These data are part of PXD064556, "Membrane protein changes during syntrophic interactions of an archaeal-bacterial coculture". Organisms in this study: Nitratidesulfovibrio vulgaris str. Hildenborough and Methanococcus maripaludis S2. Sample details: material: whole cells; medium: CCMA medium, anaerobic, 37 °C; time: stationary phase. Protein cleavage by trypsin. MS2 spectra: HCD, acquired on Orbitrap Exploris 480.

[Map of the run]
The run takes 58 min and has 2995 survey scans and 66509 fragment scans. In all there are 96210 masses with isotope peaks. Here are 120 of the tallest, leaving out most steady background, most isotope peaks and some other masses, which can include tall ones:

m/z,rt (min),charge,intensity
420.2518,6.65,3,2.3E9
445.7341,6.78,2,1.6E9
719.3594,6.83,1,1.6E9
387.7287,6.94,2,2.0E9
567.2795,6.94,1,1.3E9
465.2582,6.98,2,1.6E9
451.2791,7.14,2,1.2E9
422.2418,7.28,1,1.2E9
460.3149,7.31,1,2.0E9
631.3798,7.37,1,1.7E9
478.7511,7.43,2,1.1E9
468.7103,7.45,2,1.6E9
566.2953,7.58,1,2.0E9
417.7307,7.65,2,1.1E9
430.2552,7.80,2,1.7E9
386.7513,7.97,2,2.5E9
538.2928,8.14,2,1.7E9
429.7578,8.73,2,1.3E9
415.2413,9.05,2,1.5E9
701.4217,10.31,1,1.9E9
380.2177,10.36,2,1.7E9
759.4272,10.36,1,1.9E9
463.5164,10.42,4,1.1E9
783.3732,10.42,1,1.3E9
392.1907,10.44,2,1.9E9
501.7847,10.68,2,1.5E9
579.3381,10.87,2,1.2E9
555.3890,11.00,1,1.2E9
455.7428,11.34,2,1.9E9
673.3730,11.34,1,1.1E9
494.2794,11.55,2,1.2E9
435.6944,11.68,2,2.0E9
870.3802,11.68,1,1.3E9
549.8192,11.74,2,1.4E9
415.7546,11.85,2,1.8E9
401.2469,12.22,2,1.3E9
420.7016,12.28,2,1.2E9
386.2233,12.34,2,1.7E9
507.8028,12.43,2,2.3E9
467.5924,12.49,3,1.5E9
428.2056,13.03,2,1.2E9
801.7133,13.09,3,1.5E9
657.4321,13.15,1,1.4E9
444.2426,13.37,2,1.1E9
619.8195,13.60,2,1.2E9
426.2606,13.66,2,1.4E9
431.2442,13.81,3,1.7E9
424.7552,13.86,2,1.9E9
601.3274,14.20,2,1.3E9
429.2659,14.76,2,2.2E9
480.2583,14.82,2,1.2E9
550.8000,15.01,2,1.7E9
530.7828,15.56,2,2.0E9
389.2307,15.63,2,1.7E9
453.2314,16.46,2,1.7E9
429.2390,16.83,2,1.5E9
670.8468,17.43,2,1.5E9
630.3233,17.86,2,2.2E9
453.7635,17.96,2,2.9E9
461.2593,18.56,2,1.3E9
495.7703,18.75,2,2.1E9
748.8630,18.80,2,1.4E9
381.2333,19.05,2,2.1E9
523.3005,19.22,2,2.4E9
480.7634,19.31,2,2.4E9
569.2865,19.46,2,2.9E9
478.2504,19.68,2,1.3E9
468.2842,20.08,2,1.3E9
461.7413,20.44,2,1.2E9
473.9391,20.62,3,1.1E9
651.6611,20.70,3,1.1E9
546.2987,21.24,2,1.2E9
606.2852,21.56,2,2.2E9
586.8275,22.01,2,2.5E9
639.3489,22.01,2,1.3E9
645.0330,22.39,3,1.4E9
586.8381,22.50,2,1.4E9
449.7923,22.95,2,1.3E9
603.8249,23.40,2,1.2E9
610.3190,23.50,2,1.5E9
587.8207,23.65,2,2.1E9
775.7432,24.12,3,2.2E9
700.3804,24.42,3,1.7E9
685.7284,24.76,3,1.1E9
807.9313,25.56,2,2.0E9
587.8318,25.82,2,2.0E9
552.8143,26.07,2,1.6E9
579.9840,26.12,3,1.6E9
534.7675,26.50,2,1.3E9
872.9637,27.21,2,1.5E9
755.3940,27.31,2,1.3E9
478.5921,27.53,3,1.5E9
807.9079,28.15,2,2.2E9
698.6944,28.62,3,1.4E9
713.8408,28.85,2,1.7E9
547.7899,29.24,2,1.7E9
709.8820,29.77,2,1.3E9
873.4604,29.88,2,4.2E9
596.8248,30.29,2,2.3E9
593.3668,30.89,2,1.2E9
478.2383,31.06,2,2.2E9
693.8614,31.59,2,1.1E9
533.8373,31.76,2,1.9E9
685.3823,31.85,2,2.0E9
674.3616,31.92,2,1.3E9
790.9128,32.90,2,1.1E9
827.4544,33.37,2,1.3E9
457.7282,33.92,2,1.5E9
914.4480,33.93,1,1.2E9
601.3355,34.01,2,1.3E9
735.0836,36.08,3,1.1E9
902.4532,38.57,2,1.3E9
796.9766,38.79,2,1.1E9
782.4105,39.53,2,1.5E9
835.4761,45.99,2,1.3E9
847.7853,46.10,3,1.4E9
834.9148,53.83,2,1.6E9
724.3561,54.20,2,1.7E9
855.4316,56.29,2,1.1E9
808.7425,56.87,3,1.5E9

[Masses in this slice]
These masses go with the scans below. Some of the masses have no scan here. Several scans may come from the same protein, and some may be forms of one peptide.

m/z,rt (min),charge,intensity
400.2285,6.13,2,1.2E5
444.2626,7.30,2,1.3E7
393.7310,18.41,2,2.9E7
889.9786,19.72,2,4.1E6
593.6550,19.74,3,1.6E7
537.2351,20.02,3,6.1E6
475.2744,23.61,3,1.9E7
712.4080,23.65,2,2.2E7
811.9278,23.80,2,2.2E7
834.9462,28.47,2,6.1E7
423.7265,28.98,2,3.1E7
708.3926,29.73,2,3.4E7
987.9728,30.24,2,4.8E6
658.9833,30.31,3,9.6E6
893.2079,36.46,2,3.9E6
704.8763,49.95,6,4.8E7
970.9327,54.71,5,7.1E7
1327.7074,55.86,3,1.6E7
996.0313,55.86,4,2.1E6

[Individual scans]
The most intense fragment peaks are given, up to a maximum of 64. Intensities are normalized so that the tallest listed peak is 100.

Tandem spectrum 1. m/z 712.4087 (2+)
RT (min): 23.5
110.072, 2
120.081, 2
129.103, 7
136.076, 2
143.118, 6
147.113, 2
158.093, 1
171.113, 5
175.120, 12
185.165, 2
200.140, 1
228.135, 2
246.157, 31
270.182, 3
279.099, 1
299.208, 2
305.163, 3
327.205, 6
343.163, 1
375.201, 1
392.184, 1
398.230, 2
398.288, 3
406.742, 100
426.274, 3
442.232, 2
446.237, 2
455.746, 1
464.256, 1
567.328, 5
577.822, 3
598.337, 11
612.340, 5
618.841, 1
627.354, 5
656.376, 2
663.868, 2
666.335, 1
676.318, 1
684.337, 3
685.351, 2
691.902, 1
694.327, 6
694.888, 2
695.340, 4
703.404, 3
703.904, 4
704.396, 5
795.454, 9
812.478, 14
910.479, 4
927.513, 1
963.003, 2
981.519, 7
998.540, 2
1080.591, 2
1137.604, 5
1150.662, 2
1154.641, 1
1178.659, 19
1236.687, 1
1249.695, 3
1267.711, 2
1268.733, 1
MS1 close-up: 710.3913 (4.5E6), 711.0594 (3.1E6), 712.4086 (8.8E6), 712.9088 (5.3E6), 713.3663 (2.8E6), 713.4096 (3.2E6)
Best candidate: GIVGVADPLRAEAR
Probability: 0.99
Not ruled out: none found
Source protein: Copper-translocating P-type ATPase (DVU_2324, Q729M6, Nitratidesulfovibrio vulgaris)
Interpreted peaks:
175.120,y1
246.157,y2
375.201,y3
446.237,y4
812.478,y7
406.742,y7^2
927.513,y8
464.256,y8^2
998.540,y9
1154.641,y11
577.822,y11^2
627.354,y12^2
171.113,b2
270.182,b3
327.205,b4
426.274,b5
612.340,b7
1178.659,b12
1249.695,b13
158.093,y1-NH3
795.454,y7-NH3
398.230,y7-NH3^2
910.479,y8-NH3
455.746,y8-NH3^2
981.519,y9-NH3
1080.591,y10-NH3
1137.604,y11-NH3
1236.687,y12-NH3
618.841,y12-NH3^2
143.118,a2
299.208,a4
1150.662,a12
703.404,precursor-H2O^2
228.135,internal GVA
343.163,internal GVAD
567.328,internal PLRAE
703.904,precursor-H2O^2 iso1

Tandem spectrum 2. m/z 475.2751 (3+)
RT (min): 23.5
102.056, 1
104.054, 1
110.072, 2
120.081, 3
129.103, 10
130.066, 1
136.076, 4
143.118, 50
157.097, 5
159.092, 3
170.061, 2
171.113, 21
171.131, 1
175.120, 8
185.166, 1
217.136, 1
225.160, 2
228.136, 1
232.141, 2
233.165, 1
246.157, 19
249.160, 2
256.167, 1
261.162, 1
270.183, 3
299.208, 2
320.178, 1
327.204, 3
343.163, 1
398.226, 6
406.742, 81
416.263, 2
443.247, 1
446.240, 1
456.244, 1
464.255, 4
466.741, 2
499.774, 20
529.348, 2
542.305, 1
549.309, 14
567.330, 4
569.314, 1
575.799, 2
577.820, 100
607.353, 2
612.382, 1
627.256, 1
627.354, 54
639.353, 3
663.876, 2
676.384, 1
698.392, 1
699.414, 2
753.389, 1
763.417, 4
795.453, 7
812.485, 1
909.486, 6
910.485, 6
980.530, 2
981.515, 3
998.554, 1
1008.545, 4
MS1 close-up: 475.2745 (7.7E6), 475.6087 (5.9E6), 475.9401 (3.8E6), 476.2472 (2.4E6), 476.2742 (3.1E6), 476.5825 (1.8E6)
The same neutral mass as scan 1, in a different charge state and at about the same time. Recurring here: scan 1's b4, y1, y2, y4, y7^2, y8^2, y11^2 and y12^2.
Best candidate: GIVGVADPLRAEAR
Probability: 0.99
Not ruled out: none found
Source protein: Copper-translocating P-type ATPase (DVU_2324, Q729M6, Nitratidesulfovibrio vulgaris)
Interpreted peaks:
175.120,y1
246.157,y2
446.240,y4
406.742,y7^2
464.255,y8^2
499.774,y9^2
549.309,y10^2
577.820,y11^2
627.354,y12^2
171.113,b2
270.183,b3
327.204,b4
698.392,y6-NH3
795.453,y7-NH3
398.226,y7-NH3^2
909.486,y8-H2O
910.485,y8-NH3
980.530,y9-H2O
981.515,y9-NH3
143.118,a2
299.208,a4
129.103,internal VG-CO
157.097,internal VG
228.136,internal GVA
256.167,internal VGV
343.163,internal GVAD
567.330,internal PLRAE
102.056,E immonium

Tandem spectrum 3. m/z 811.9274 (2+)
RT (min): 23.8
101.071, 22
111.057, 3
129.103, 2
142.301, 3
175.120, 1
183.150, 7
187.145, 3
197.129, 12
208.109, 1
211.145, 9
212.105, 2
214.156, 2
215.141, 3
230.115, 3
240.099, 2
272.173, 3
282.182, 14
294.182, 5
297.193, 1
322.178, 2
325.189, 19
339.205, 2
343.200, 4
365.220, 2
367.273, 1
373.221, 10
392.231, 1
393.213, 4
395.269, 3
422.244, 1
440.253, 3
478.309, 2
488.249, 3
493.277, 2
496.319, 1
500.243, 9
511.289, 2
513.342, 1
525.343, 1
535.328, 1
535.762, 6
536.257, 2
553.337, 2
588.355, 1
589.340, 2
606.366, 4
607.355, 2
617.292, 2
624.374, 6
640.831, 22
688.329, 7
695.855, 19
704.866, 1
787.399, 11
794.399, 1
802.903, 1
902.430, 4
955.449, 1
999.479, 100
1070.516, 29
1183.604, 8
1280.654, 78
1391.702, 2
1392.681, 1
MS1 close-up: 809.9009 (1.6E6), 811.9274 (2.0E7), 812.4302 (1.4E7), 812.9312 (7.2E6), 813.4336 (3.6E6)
Best candidate: LTQPLAPDVAEDTPR
Probability: 0.99
Not ruled out: none found
Source protein: Copper-translocating P-type ATPase (DVU_2324, Q729M6, Nitratidesulfovibrio vulgaris)
Interpreted peaks:
175.120,y1
272.173,y2
373.221,y3
488.249,y4
617.292,y5
688.329,y6
787.399,y7
902.430,y8
999.479,y9
500.243,y9^2
1070.516,y10
535.762,y10^2
1183.604,y11
1280.654,y12
640.831,y12^2
704.866,y13^2
215.141,b2
343.200,b3
440.253,b4
553.337,b5
624.374,b6
695.855,y13-H2O^2
197.129,b2-H2O
325.189,b3-H2O
422.244,b4-H2O
535.328,b5-H2O
606.366,b6-H2O
187.145,a2
525.343,a5
183.150,internal PL-CO
211.145,internal PL
212.105,internal TQ-H2O
230.115,internal TQ
282.182,internal PLA
339.205,internal QPL
101.071,Q immonium

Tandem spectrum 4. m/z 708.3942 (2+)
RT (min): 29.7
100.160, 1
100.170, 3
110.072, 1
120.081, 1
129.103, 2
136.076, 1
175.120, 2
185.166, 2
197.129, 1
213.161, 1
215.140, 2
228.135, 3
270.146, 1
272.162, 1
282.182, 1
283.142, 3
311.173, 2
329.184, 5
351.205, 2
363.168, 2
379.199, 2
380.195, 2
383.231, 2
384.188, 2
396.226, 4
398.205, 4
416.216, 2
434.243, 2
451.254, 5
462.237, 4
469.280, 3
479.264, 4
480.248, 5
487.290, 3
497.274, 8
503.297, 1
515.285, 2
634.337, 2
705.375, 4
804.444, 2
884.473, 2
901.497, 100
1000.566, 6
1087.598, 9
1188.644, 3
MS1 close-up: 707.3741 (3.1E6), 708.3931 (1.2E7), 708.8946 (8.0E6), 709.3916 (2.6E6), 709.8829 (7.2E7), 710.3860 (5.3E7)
Best candidate: GGLTSVPVAMQLSR
Probability: 0.99
Not ruled out: none found
Source protein: Copper-translocating P-type ATPase (DVU_2324, Q729M6, Nitratidesulfovibrio vulgaris)
Interpreted peaks:
175.120,y1
503.297,y4
634.337,y5
705.375,y6
804.444,y7
901.497,y8
451.254,y8^2
1000.566,y9
1087.598,y10
1188.644,y11
228.135,b3
329.184,b4
416.216,b5
515.285,b6
884.473,y8-NH3
311.173,b4-H2O
398.205,b5-H2O
497.274,b6-H2O
487.290,a6
197.129,internal VP
215.140,internal LT
272.162,internal GLT
383.231,internal SVPV

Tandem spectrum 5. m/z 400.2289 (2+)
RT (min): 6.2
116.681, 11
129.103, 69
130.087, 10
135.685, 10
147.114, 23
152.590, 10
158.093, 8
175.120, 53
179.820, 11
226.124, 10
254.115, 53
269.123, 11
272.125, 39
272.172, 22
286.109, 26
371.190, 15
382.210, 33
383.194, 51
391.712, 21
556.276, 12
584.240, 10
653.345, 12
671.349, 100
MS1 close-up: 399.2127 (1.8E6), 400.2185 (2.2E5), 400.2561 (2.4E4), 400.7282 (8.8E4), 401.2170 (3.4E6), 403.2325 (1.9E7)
Best candidate: not identified

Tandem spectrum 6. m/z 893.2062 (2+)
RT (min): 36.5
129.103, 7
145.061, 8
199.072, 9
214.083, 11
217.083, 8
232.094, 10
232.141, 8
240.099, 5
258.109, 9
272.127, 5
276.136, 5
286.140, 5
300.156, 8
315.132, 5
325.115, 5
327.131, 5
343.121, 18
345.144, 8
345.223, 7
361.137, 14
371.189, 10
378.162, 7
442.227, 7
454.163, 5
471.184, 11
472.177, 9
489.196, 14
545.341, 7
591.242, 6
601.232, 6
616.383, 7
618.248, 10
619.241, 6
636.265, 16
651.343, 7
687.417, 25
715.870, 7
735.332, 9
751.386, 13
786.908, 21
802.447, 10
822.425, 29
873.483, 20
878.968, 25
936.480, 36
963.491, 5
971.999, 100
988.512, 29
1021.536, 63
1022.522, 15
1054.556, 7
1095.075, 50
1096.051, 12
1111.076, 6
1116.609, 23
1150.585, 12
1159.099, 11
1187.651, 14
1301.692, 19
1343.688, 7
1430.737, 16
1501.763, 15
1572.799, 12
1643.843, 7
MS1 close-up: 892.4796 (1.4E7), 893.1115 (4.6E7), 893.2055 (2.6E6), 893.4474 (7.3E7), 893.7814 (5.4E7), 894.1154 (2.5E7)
Best candidate: no reliable match

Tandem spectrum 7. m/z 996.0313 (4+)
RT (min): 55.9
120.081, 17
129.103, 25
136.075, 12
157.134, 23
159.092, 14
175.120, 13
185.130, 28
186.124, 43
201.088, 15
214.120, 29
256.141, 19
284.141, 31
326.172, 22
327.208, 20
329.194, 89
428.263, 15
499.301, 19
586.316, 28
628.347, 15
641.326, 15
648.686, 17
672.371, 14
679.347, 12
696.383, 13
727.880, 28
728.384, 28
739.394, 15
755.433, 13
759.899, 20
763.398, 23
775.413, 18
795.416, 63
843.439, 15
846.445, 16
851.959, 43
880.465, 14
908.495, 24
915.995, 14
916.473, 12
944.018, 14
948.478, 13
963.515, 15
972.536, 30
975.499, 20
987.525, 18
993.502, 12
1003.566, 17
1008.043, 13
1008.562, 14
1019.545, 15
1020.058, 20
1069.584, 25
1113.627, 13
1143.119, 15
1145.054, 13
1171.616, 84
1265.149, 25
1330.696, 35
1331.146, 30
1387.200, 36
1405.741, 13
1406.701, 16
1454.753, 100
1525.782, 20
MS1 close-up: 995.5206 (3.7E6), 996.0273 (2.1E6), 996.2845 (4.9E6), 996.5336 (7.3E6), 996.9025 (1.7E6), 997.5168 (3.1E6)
Best candidate: LAASLEAVSEHPLAEAILAGAAEAGIAPWPVEAFEAVPGR
Probability: 0.99
Not ruled out: none found
Source protein: Copper-translocating P-type ATPase (DVU_2324, Q729M6, Nitratidesulfovibrio vulgaris)
Interpreted peaks:
175.120,y1
329.194,y3
428.263,y4
499.301,y5
628.347,y6
775.413,y7
846.445,y8
975.499,y9
1171.616,y11
586.316,y11^2
679.347,y12^2
1454.753,y13
727.880,y13^2
1525.782,y14
763.398,y14^2
185.130,b2
755.433,b8
759.899,b15^2
795.416,b16^2
851.959,b17^2
908.495,b18^2
944.018,b19^2
972.536,b20^2
1008.043,b21^2
1405.741,b29^2
963.515,b20-H2O^2
157.134,a2
201.088,internal EA
284.141,internal PW
326.172,internal PVE
120.081,F immonium
159.092,W immonium
728.384,y13^2 iso1

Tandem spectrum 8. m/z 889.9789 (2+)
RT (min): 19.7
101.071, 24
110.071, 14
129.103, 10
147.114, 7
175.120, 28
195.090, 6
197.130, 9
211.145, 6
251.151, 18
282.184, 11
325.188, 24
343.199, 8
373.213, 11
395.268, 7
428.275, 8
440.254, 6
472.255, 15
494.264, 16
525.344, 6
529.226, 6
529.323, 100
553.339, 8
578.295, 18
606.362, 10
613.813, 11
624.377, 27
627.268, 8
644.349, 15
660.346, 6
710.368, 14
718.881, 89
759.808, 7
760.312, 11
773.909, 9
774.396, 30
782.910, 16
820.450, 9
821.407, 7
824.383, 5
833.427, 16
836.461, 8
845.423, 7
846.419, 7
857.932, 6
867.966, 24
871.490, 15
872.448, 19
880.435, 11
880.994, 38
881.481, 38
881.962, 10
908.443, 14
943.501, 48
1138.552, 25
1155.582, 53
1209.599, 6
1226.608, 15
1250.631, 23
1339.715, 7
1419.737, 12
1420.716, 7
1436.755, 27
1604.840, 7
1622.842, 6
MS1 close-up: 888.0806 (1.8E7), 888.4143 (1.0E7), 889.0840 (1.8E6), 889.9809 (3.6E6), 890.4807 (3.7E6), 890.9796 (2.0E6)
Against scan 3, this peptide measures about 156.10 Da heavier. Shared peaks include that scan's b3, b4, b5, b6 and y1. Shifted by that mass: that scan's y2 to 428.275 (y3 here), y3 to 529.323 (y4 here), y4 to 644.349 (y5 here), y7 to 943.501 (y8 here), y9 to 1155.582 (y10 here).
Best candidate: LTQPLAPDVAEDTPRR
Probability: 0.99
Not ruled out: none found
Source protein: Copper-translocating P-type ATPase (DVU_2324, Q729M6, Nitratidesulfovibrio vulgaris)
Interpreted peaks:
175.120,y1
428.275,y3
529.323,y4
644.349,y5
943.501,y8
472.255,y8^2
1155.582,y10
578.295,y10^2
1226.608,y11
613.813,y11^2
1339.715,y12
1436.755,y13
718.881,y13^2
782.910,y14^2
833.427,y15^2
343.199,b3
440.254,b4
553.339,b5
624.377,b6
836.461,b8
1250.631,b12
1604.840,b15
1138.552,y10-NH3
1209.599,y11-NH3
1419.737,y13-NH3
710.368,y13-NH3^2
773.909,y14-H2O^2
774.396,y14-NH3^2
197.130,b2-H2O
325.188,b3-H2O
606.362,b6-H2O
525.344,a5
211.145,internal PL
282.184,internal PLA
494.264,internal PLAPD
627.268,internal PDVAED
101.071,Q immonium

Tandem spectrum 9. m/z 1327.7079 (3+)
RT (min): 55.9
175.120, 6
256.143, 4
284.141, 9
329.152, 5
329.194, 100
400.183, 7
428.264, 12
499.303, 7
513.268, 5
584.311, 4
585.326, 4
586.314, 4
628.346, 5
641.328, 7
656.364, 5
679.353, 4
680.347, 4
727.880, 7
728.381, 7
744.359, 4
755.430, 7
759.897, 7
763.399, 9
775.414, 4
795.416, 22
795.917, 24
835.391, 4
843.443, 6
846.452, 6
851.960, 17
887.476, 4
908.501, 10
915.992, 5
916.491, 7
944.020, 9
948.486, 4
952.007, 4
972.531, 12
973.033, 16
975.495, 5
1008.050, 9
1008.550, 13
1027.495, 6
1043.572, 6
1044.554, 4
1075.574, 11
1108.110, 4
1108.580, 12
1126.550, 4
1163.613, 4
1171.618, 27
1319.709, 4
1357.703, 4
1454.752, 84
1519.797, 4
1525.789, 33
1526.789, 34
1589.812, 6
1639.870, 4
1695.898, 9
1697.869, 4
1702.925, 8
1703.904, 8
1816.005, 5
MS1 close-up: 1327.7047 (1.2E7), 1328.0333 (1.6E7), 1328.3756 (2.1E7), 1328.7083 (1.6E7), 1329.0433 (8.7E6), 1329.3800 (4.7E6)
Same neutral mass as scan 7, at another charge and at about the same time. Shared peaks include that scan's y9, y11, y11^2, y12^2, y13, y13^2, y14 and y14^2.
Best candidate: LAASLEAVSEHPLAEAILAGAAEAGIAPWPVEAFEAVPGR
Probability: 0.99
Not ruled out: none found
Source protein: Copper-translocating P-type ATPase (DVU_2324, Q729M6, Nitratidesulfovibrio vulgaris)
Interpreted peaks:
175.120,y1
329.194,y3
428.264,y4
499.303,y5
628.346,y6
775.414,y7
846.452,y8
975.495,y9
1171.618,y11
586.314,y11^2
1357.703,y12
679.353,y12^2
1454.752,y13
727.880,y13^2
1525.789,y14
763.399,y14^2
1695.898,y16
948.486,y18^2
585.326,b6
656.364,b7
755.430,b8
1108.580,b11
759.897,b15^2
795.416,b16^2
1702.925,b17
851.960,b17^2
1816.005,b18
908.501,b18^2
944.020,b19^2
972.531,b20^2
1008.050,b21^2
1043.572,b22^2
284.141,internal PW
680.347,internal PWPVEA
728.381,y13^2 iso1
795.917,b16^2 iso1
973.033,b20^2 iso1
1008.550,b21^2 iso1
1526.789,y14 iso1

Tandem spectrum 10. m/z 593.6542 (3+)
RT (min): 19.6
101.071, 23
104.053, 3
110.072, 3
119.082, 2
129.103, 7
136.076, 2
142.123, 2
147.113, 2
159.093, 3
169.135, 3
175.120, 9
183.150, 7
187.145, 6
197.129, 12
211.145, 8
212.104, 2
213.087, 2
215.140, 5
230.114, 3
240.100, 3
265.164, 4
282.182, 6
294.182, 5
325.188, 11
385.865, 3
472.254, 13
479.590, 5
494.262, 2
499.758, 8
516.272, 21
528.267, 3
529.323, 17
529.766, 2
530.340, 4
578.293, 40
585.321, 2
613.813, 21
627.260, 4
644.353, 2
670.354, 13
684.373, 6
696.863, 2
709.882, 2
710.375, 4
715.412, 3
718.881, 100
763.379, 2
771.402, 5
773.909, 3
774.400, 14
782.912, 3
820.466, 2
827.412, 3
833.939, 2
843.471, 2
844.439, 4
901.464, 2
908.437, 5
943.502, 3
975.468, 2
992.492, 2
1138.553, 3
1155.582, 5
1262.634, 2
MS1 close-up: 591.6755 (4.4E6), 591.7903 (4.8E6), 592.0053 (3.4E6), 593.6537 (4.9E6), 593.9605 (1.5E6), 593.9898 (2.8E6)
The same neutral mass as scan 8, at another charge and at about the same time. Shared peaks include scan 8's y5, y8, y8^2, y10, y10^2, y11^2, y13^2 and y14^2.
Best candidate: LTQPLAPDVAEDTPRR
Probability: 0.99
Not ruled out: none found
Source protein: Copper-translocating P-type ATPase (DVU_2324, Q729M6, Nitratidesulfovibrio vulgaris)
Interpreted peaks:
175.120,y1
529.323,y4
265.164,y4^2
644.353,y5
844.439,y7
943.502,y8
472.254,y8^2
529.766,y9^2
1155.582,y10
578.293,y10^2
613.813,y11^2
670.354,y12^2
718.881,y13^2
479.590,y13^3
782.912,y14^2
215.140,b2
827.412,y7-NH3
1138.553,y10-NH3
709.882,y13-H2O^2
710.375,y13-NH3^2
773.909,y14-H2O^2
774.400,y14-NH3^2
197.129,b2-H2O
325.188,b3-H2O
187.145,a2
183.150,internal PL-CO
211.145,internal PL
212.104,internal TQ-H2O
213.087,internal PD
230.114,internal TQ
282.182,internal PLA
494.262,internal PLAPD
101.071,Q immonium

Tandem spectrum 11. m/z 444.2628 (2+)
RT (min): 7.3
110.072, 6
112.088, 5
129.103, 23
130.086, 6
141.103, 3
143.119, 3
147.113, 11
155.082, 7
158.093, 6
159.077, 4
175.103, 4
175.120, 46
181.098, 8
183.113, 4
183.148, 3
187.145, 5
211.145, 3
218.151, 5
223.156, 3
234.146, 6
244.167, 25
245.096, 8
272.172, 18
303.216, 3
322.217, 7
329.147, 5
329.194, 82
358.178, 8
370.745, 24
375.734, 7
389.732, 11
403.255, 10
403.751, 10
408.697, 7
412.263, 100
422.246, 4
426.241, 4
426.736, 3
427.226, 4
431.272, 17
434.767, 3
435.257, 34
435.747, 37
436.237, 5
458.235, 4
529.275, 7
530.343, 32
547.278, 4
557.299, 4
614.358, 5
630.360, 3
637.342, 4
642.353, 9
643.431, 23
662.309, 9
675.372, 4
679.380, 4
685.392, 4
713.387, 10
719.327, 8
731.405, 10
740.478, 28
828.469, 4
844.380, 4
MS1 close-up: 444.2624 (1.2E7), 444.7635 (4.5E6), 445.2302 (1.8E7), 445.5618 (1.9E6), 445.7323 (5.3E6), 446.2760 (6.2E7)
Best candidate: M[+15.9949]PLVQKR
Probability: 0.90
Not ruled out: none found
Source protein: Chaperone protein DnaK (dnaK, Q72DW8, Nitratidesulfovibrio vulgaris)
Interpreted peaks:
175.120,y1
303.216,y2
431.272,y3
530.343,y4
643.431,y5
322.217,y5^2
740.478,y6
370.745,y6^2
245.096,b2
358.178,b3
158.093,y1-NH3
181.098,b2-CH4SO
412.263,precursor-CH4SO^2
435.257,precursor-H2O^2
435.747,precursor-NH3^2
112.088,R-NH3 immonium

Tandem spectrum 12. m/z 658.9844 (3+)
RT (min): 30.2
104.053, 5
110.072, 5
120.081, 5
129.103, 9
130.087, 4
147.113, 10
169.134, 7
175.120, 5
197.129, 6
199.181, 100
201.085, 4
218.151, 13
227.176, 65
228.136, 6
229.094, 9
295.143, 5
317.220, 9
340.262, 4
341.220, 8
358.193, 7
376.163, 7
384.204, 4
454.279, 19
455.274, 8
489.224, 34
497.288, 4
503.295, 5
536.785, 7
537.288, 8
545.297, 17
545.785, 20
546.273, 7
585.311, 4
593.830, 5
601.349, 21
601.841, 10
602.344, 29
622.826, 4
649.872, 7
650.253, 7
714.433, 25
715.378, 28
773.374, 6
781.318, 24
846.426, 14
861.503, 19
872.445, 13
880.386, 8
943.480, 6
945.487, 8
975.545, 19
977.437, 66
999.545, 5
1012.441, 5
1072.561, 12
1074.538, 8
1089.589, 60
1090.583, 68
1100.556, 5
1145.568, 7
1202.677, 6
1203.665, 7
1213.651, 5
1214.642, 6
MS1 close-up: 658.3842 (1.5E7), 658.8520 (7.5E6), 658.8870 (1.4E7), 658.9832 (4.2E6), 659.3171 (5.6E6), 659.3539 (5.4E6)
Best candidate: QAGMDEVVAEVMPDAKER
Probability: 0.90
Not ruled out: none found
Source protein: Copper-translocating P-type ATPase (DVU_2324, Q729M6, Nitratidesulfovibrio vulgaris)
Interpreted peaks:
175.120,y1
503.295,y4
715.378,y6
358.193,y6^2
846.426,y7
945.487,y8
1074.538,y9
1145.568,y10
622.826,y11^2
1012.441,b10-H2O
104.053,M immonium
Likely also present: IINNFLFHVAK, charge 2, m/z 658.38; its peaks: y1 147.113, y2 218.151, b2 227.176, y3 317.220, b3 341.220, y4 454.279, y5 601.349, y6 714.433, y7 861.503, y8 975.545, b8 999.545, y9 1089.589, y10 1202.677

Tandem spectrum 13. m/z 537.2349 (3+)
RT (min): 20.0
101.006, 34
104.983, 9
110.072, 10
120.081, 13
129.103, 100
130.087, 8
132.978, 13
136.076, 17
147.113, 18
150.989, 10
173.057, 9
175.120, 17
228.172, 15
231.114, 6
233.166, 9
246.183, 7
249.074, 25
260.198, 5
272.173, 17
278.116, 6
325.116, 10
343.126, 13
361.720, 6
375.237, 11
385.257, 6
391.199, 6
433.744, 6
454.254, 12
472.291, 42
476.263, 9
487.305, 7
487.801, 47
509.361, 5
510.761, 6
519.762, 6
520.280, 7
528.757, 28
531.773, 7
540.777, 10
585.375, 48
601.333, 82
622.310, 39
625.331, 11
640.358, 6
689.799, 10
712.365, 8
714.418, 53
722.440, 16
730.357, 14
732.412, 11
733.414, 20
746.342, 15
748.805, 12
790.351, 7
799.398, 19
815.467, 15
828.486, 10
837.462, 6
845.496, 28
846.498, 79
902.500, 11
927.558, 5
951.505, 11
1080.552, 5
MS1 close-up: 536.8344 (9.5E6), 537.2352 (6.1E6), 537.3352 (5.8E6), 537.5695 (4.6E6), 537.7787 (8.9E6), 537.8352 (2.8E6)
Best candidate: no confident match
Several fragments fit a peptide of similar m/z: GDSTLESLPR, charge 2, m/z 537.78; its peaks: b2 173.057, y1 175.120, y2 272.173, y3 385.257, y4 472.291, y5 601.333, y6 714.418, y7 815.467, y8 902.500

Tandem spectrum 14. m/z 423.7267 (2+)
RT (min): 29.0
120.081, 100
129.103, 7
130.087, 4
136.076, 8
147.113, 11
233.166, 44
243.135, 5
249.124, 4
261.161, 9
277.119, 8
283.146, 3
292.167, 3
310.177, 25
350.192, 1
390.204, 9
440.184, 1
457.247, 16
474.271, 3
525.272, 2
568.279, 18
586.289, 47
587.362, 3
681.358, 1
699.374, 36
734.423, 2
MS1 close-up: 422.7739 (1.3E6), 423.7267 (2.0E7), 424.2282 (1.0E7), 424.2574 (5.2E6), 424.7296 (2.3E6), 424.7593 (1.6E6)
Best candidate: unidentified

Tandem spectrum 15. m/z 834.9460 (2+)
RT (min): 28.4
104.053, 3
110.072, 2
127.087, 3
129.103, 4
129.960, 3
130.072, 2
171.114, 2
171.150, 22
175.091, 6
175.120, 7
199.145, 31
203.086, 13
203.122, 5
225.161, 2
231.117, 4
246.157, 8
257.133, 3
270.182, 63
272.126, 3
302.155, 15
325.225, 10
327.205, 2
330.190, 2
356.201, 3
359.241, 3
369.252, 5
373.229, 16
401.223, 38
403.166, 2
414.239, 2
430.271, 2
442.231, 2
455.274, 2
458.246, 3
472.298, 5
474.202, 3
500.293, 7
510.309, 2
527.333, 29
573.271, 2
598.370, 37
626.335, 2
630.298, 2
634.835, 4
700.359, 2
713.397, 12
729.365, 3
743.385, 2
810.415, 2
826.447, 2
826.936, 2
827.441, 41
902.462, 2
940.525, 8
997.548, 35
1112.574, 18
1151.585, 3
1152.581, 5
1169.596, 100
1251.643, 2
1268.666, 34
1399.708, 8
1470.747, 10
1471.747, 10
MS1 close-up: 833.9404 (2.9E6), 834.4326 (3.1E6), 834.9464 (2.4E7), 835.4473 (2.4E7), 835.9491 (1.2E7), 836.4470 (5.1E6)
Best candidate: VVAMVGDGINDAPALAR
Probability: 0.99
Not ruled out: none found
Source protein: Copper-translocating P-type ATPase (DVU_2324, Q729M6, Nitratidesulfovibrio vulgaris)
Interpreted peaks:
175.120,y1
246.157,y2
359.241,y3
527.333,y5
598.370,y6
713.397,y7
827.441,y8
940.525,y9
997.548,y10
1112.574,y11
1169.596,y12
1268.666,y13
634.835,y13^2
1399.708,y14
700.359,y14^2
1470.747,y15
199.145,b2
270.182,b3
401.223,b4
500.293,b5
729.365,b8
510.309,y5-NH3
810.415,y8-NH3
1151.585,y12-H2O
1251.643,y13-NH3
171.150,a2
373.229,a4
472.298,a5
171.114,internal VA
175.091,internal AM-CO
203.086,internal AM
203.122,internal MV-CO
231.117,internal MV
272.126,internal VGD
302.155,internal VAM
403.166,internal MVGD
104.053,M immonium
1471.747,y15 iso1

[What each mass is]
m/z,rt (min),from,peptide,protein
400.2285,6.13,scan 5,unknown,-
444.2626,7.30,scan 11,M[+15.9949]PLVQKR,dnaK
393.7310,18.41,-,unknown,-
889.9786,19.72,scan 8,LTQPLAPDVAEDTPRR,Copper-translocating P-type ATPase (Q729M6)
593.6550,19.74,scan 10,LTQPLAPDVAEDTPRR,Copper-translocating P-type ATPase (Q729M6)
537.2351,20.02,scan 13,unknown,-
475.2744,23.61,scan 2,GIVGVADPLRAEAR,Copper-translocating P-type ATPase (Q729M6)
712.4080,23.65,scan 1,GIVGVADPLRAEAR,Copper-translocating P-type ATPase (Q729M6)
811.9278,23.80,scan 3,LTQPLAPDVAEDTPR,Copper-translocating P-type ATPase (Q729M6)
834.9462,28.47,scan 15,VVAMVGDGINDAPALAR,Copper-translocating P-type ATPase (Q729M6)
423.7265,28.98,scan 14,unknown,-
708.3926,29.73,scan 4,GGLTSVPVAMQLSR,Copper-translocating P-type ATPase (Q729M6)
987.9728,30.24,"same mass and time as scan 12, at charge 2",QAGMDEVVAEVMPDAKER,Copper-translocating P-type ATPase (Q729M6)
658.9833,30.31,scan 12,QAGMDEVVAEVMPDAKER,Copper-translocating P-type ATPase (Q729M6)
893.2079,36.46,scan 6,unknown,-
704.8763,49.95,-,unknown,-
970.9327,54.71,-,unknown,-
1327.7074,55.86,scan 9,LAASLEAVSEHPLAEAILAGAAEAGIAPWPVEAFEAVPGR,Copper-translocating P-type ATPase (Q729M6)
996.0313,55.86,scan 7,LAASLEAVSEHPLAEAILAGAAEAGIAPWPVEAFEAVPGR,Copper-translocating P-type ATPase (Q729M6)

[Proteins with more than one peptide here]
- Scans 1, 2, 3, 4, 7, 8, 9, 10, 12 and 15: 7 peptides of Copper-translocating P-type ATPase (DVU_2324, Q729M6, Nitratidesulfovibrio vulgaris). These scans cover residues 590-605, 610-649, 710-723, 753-770, 781-797 and 822-835 of its 905 residues.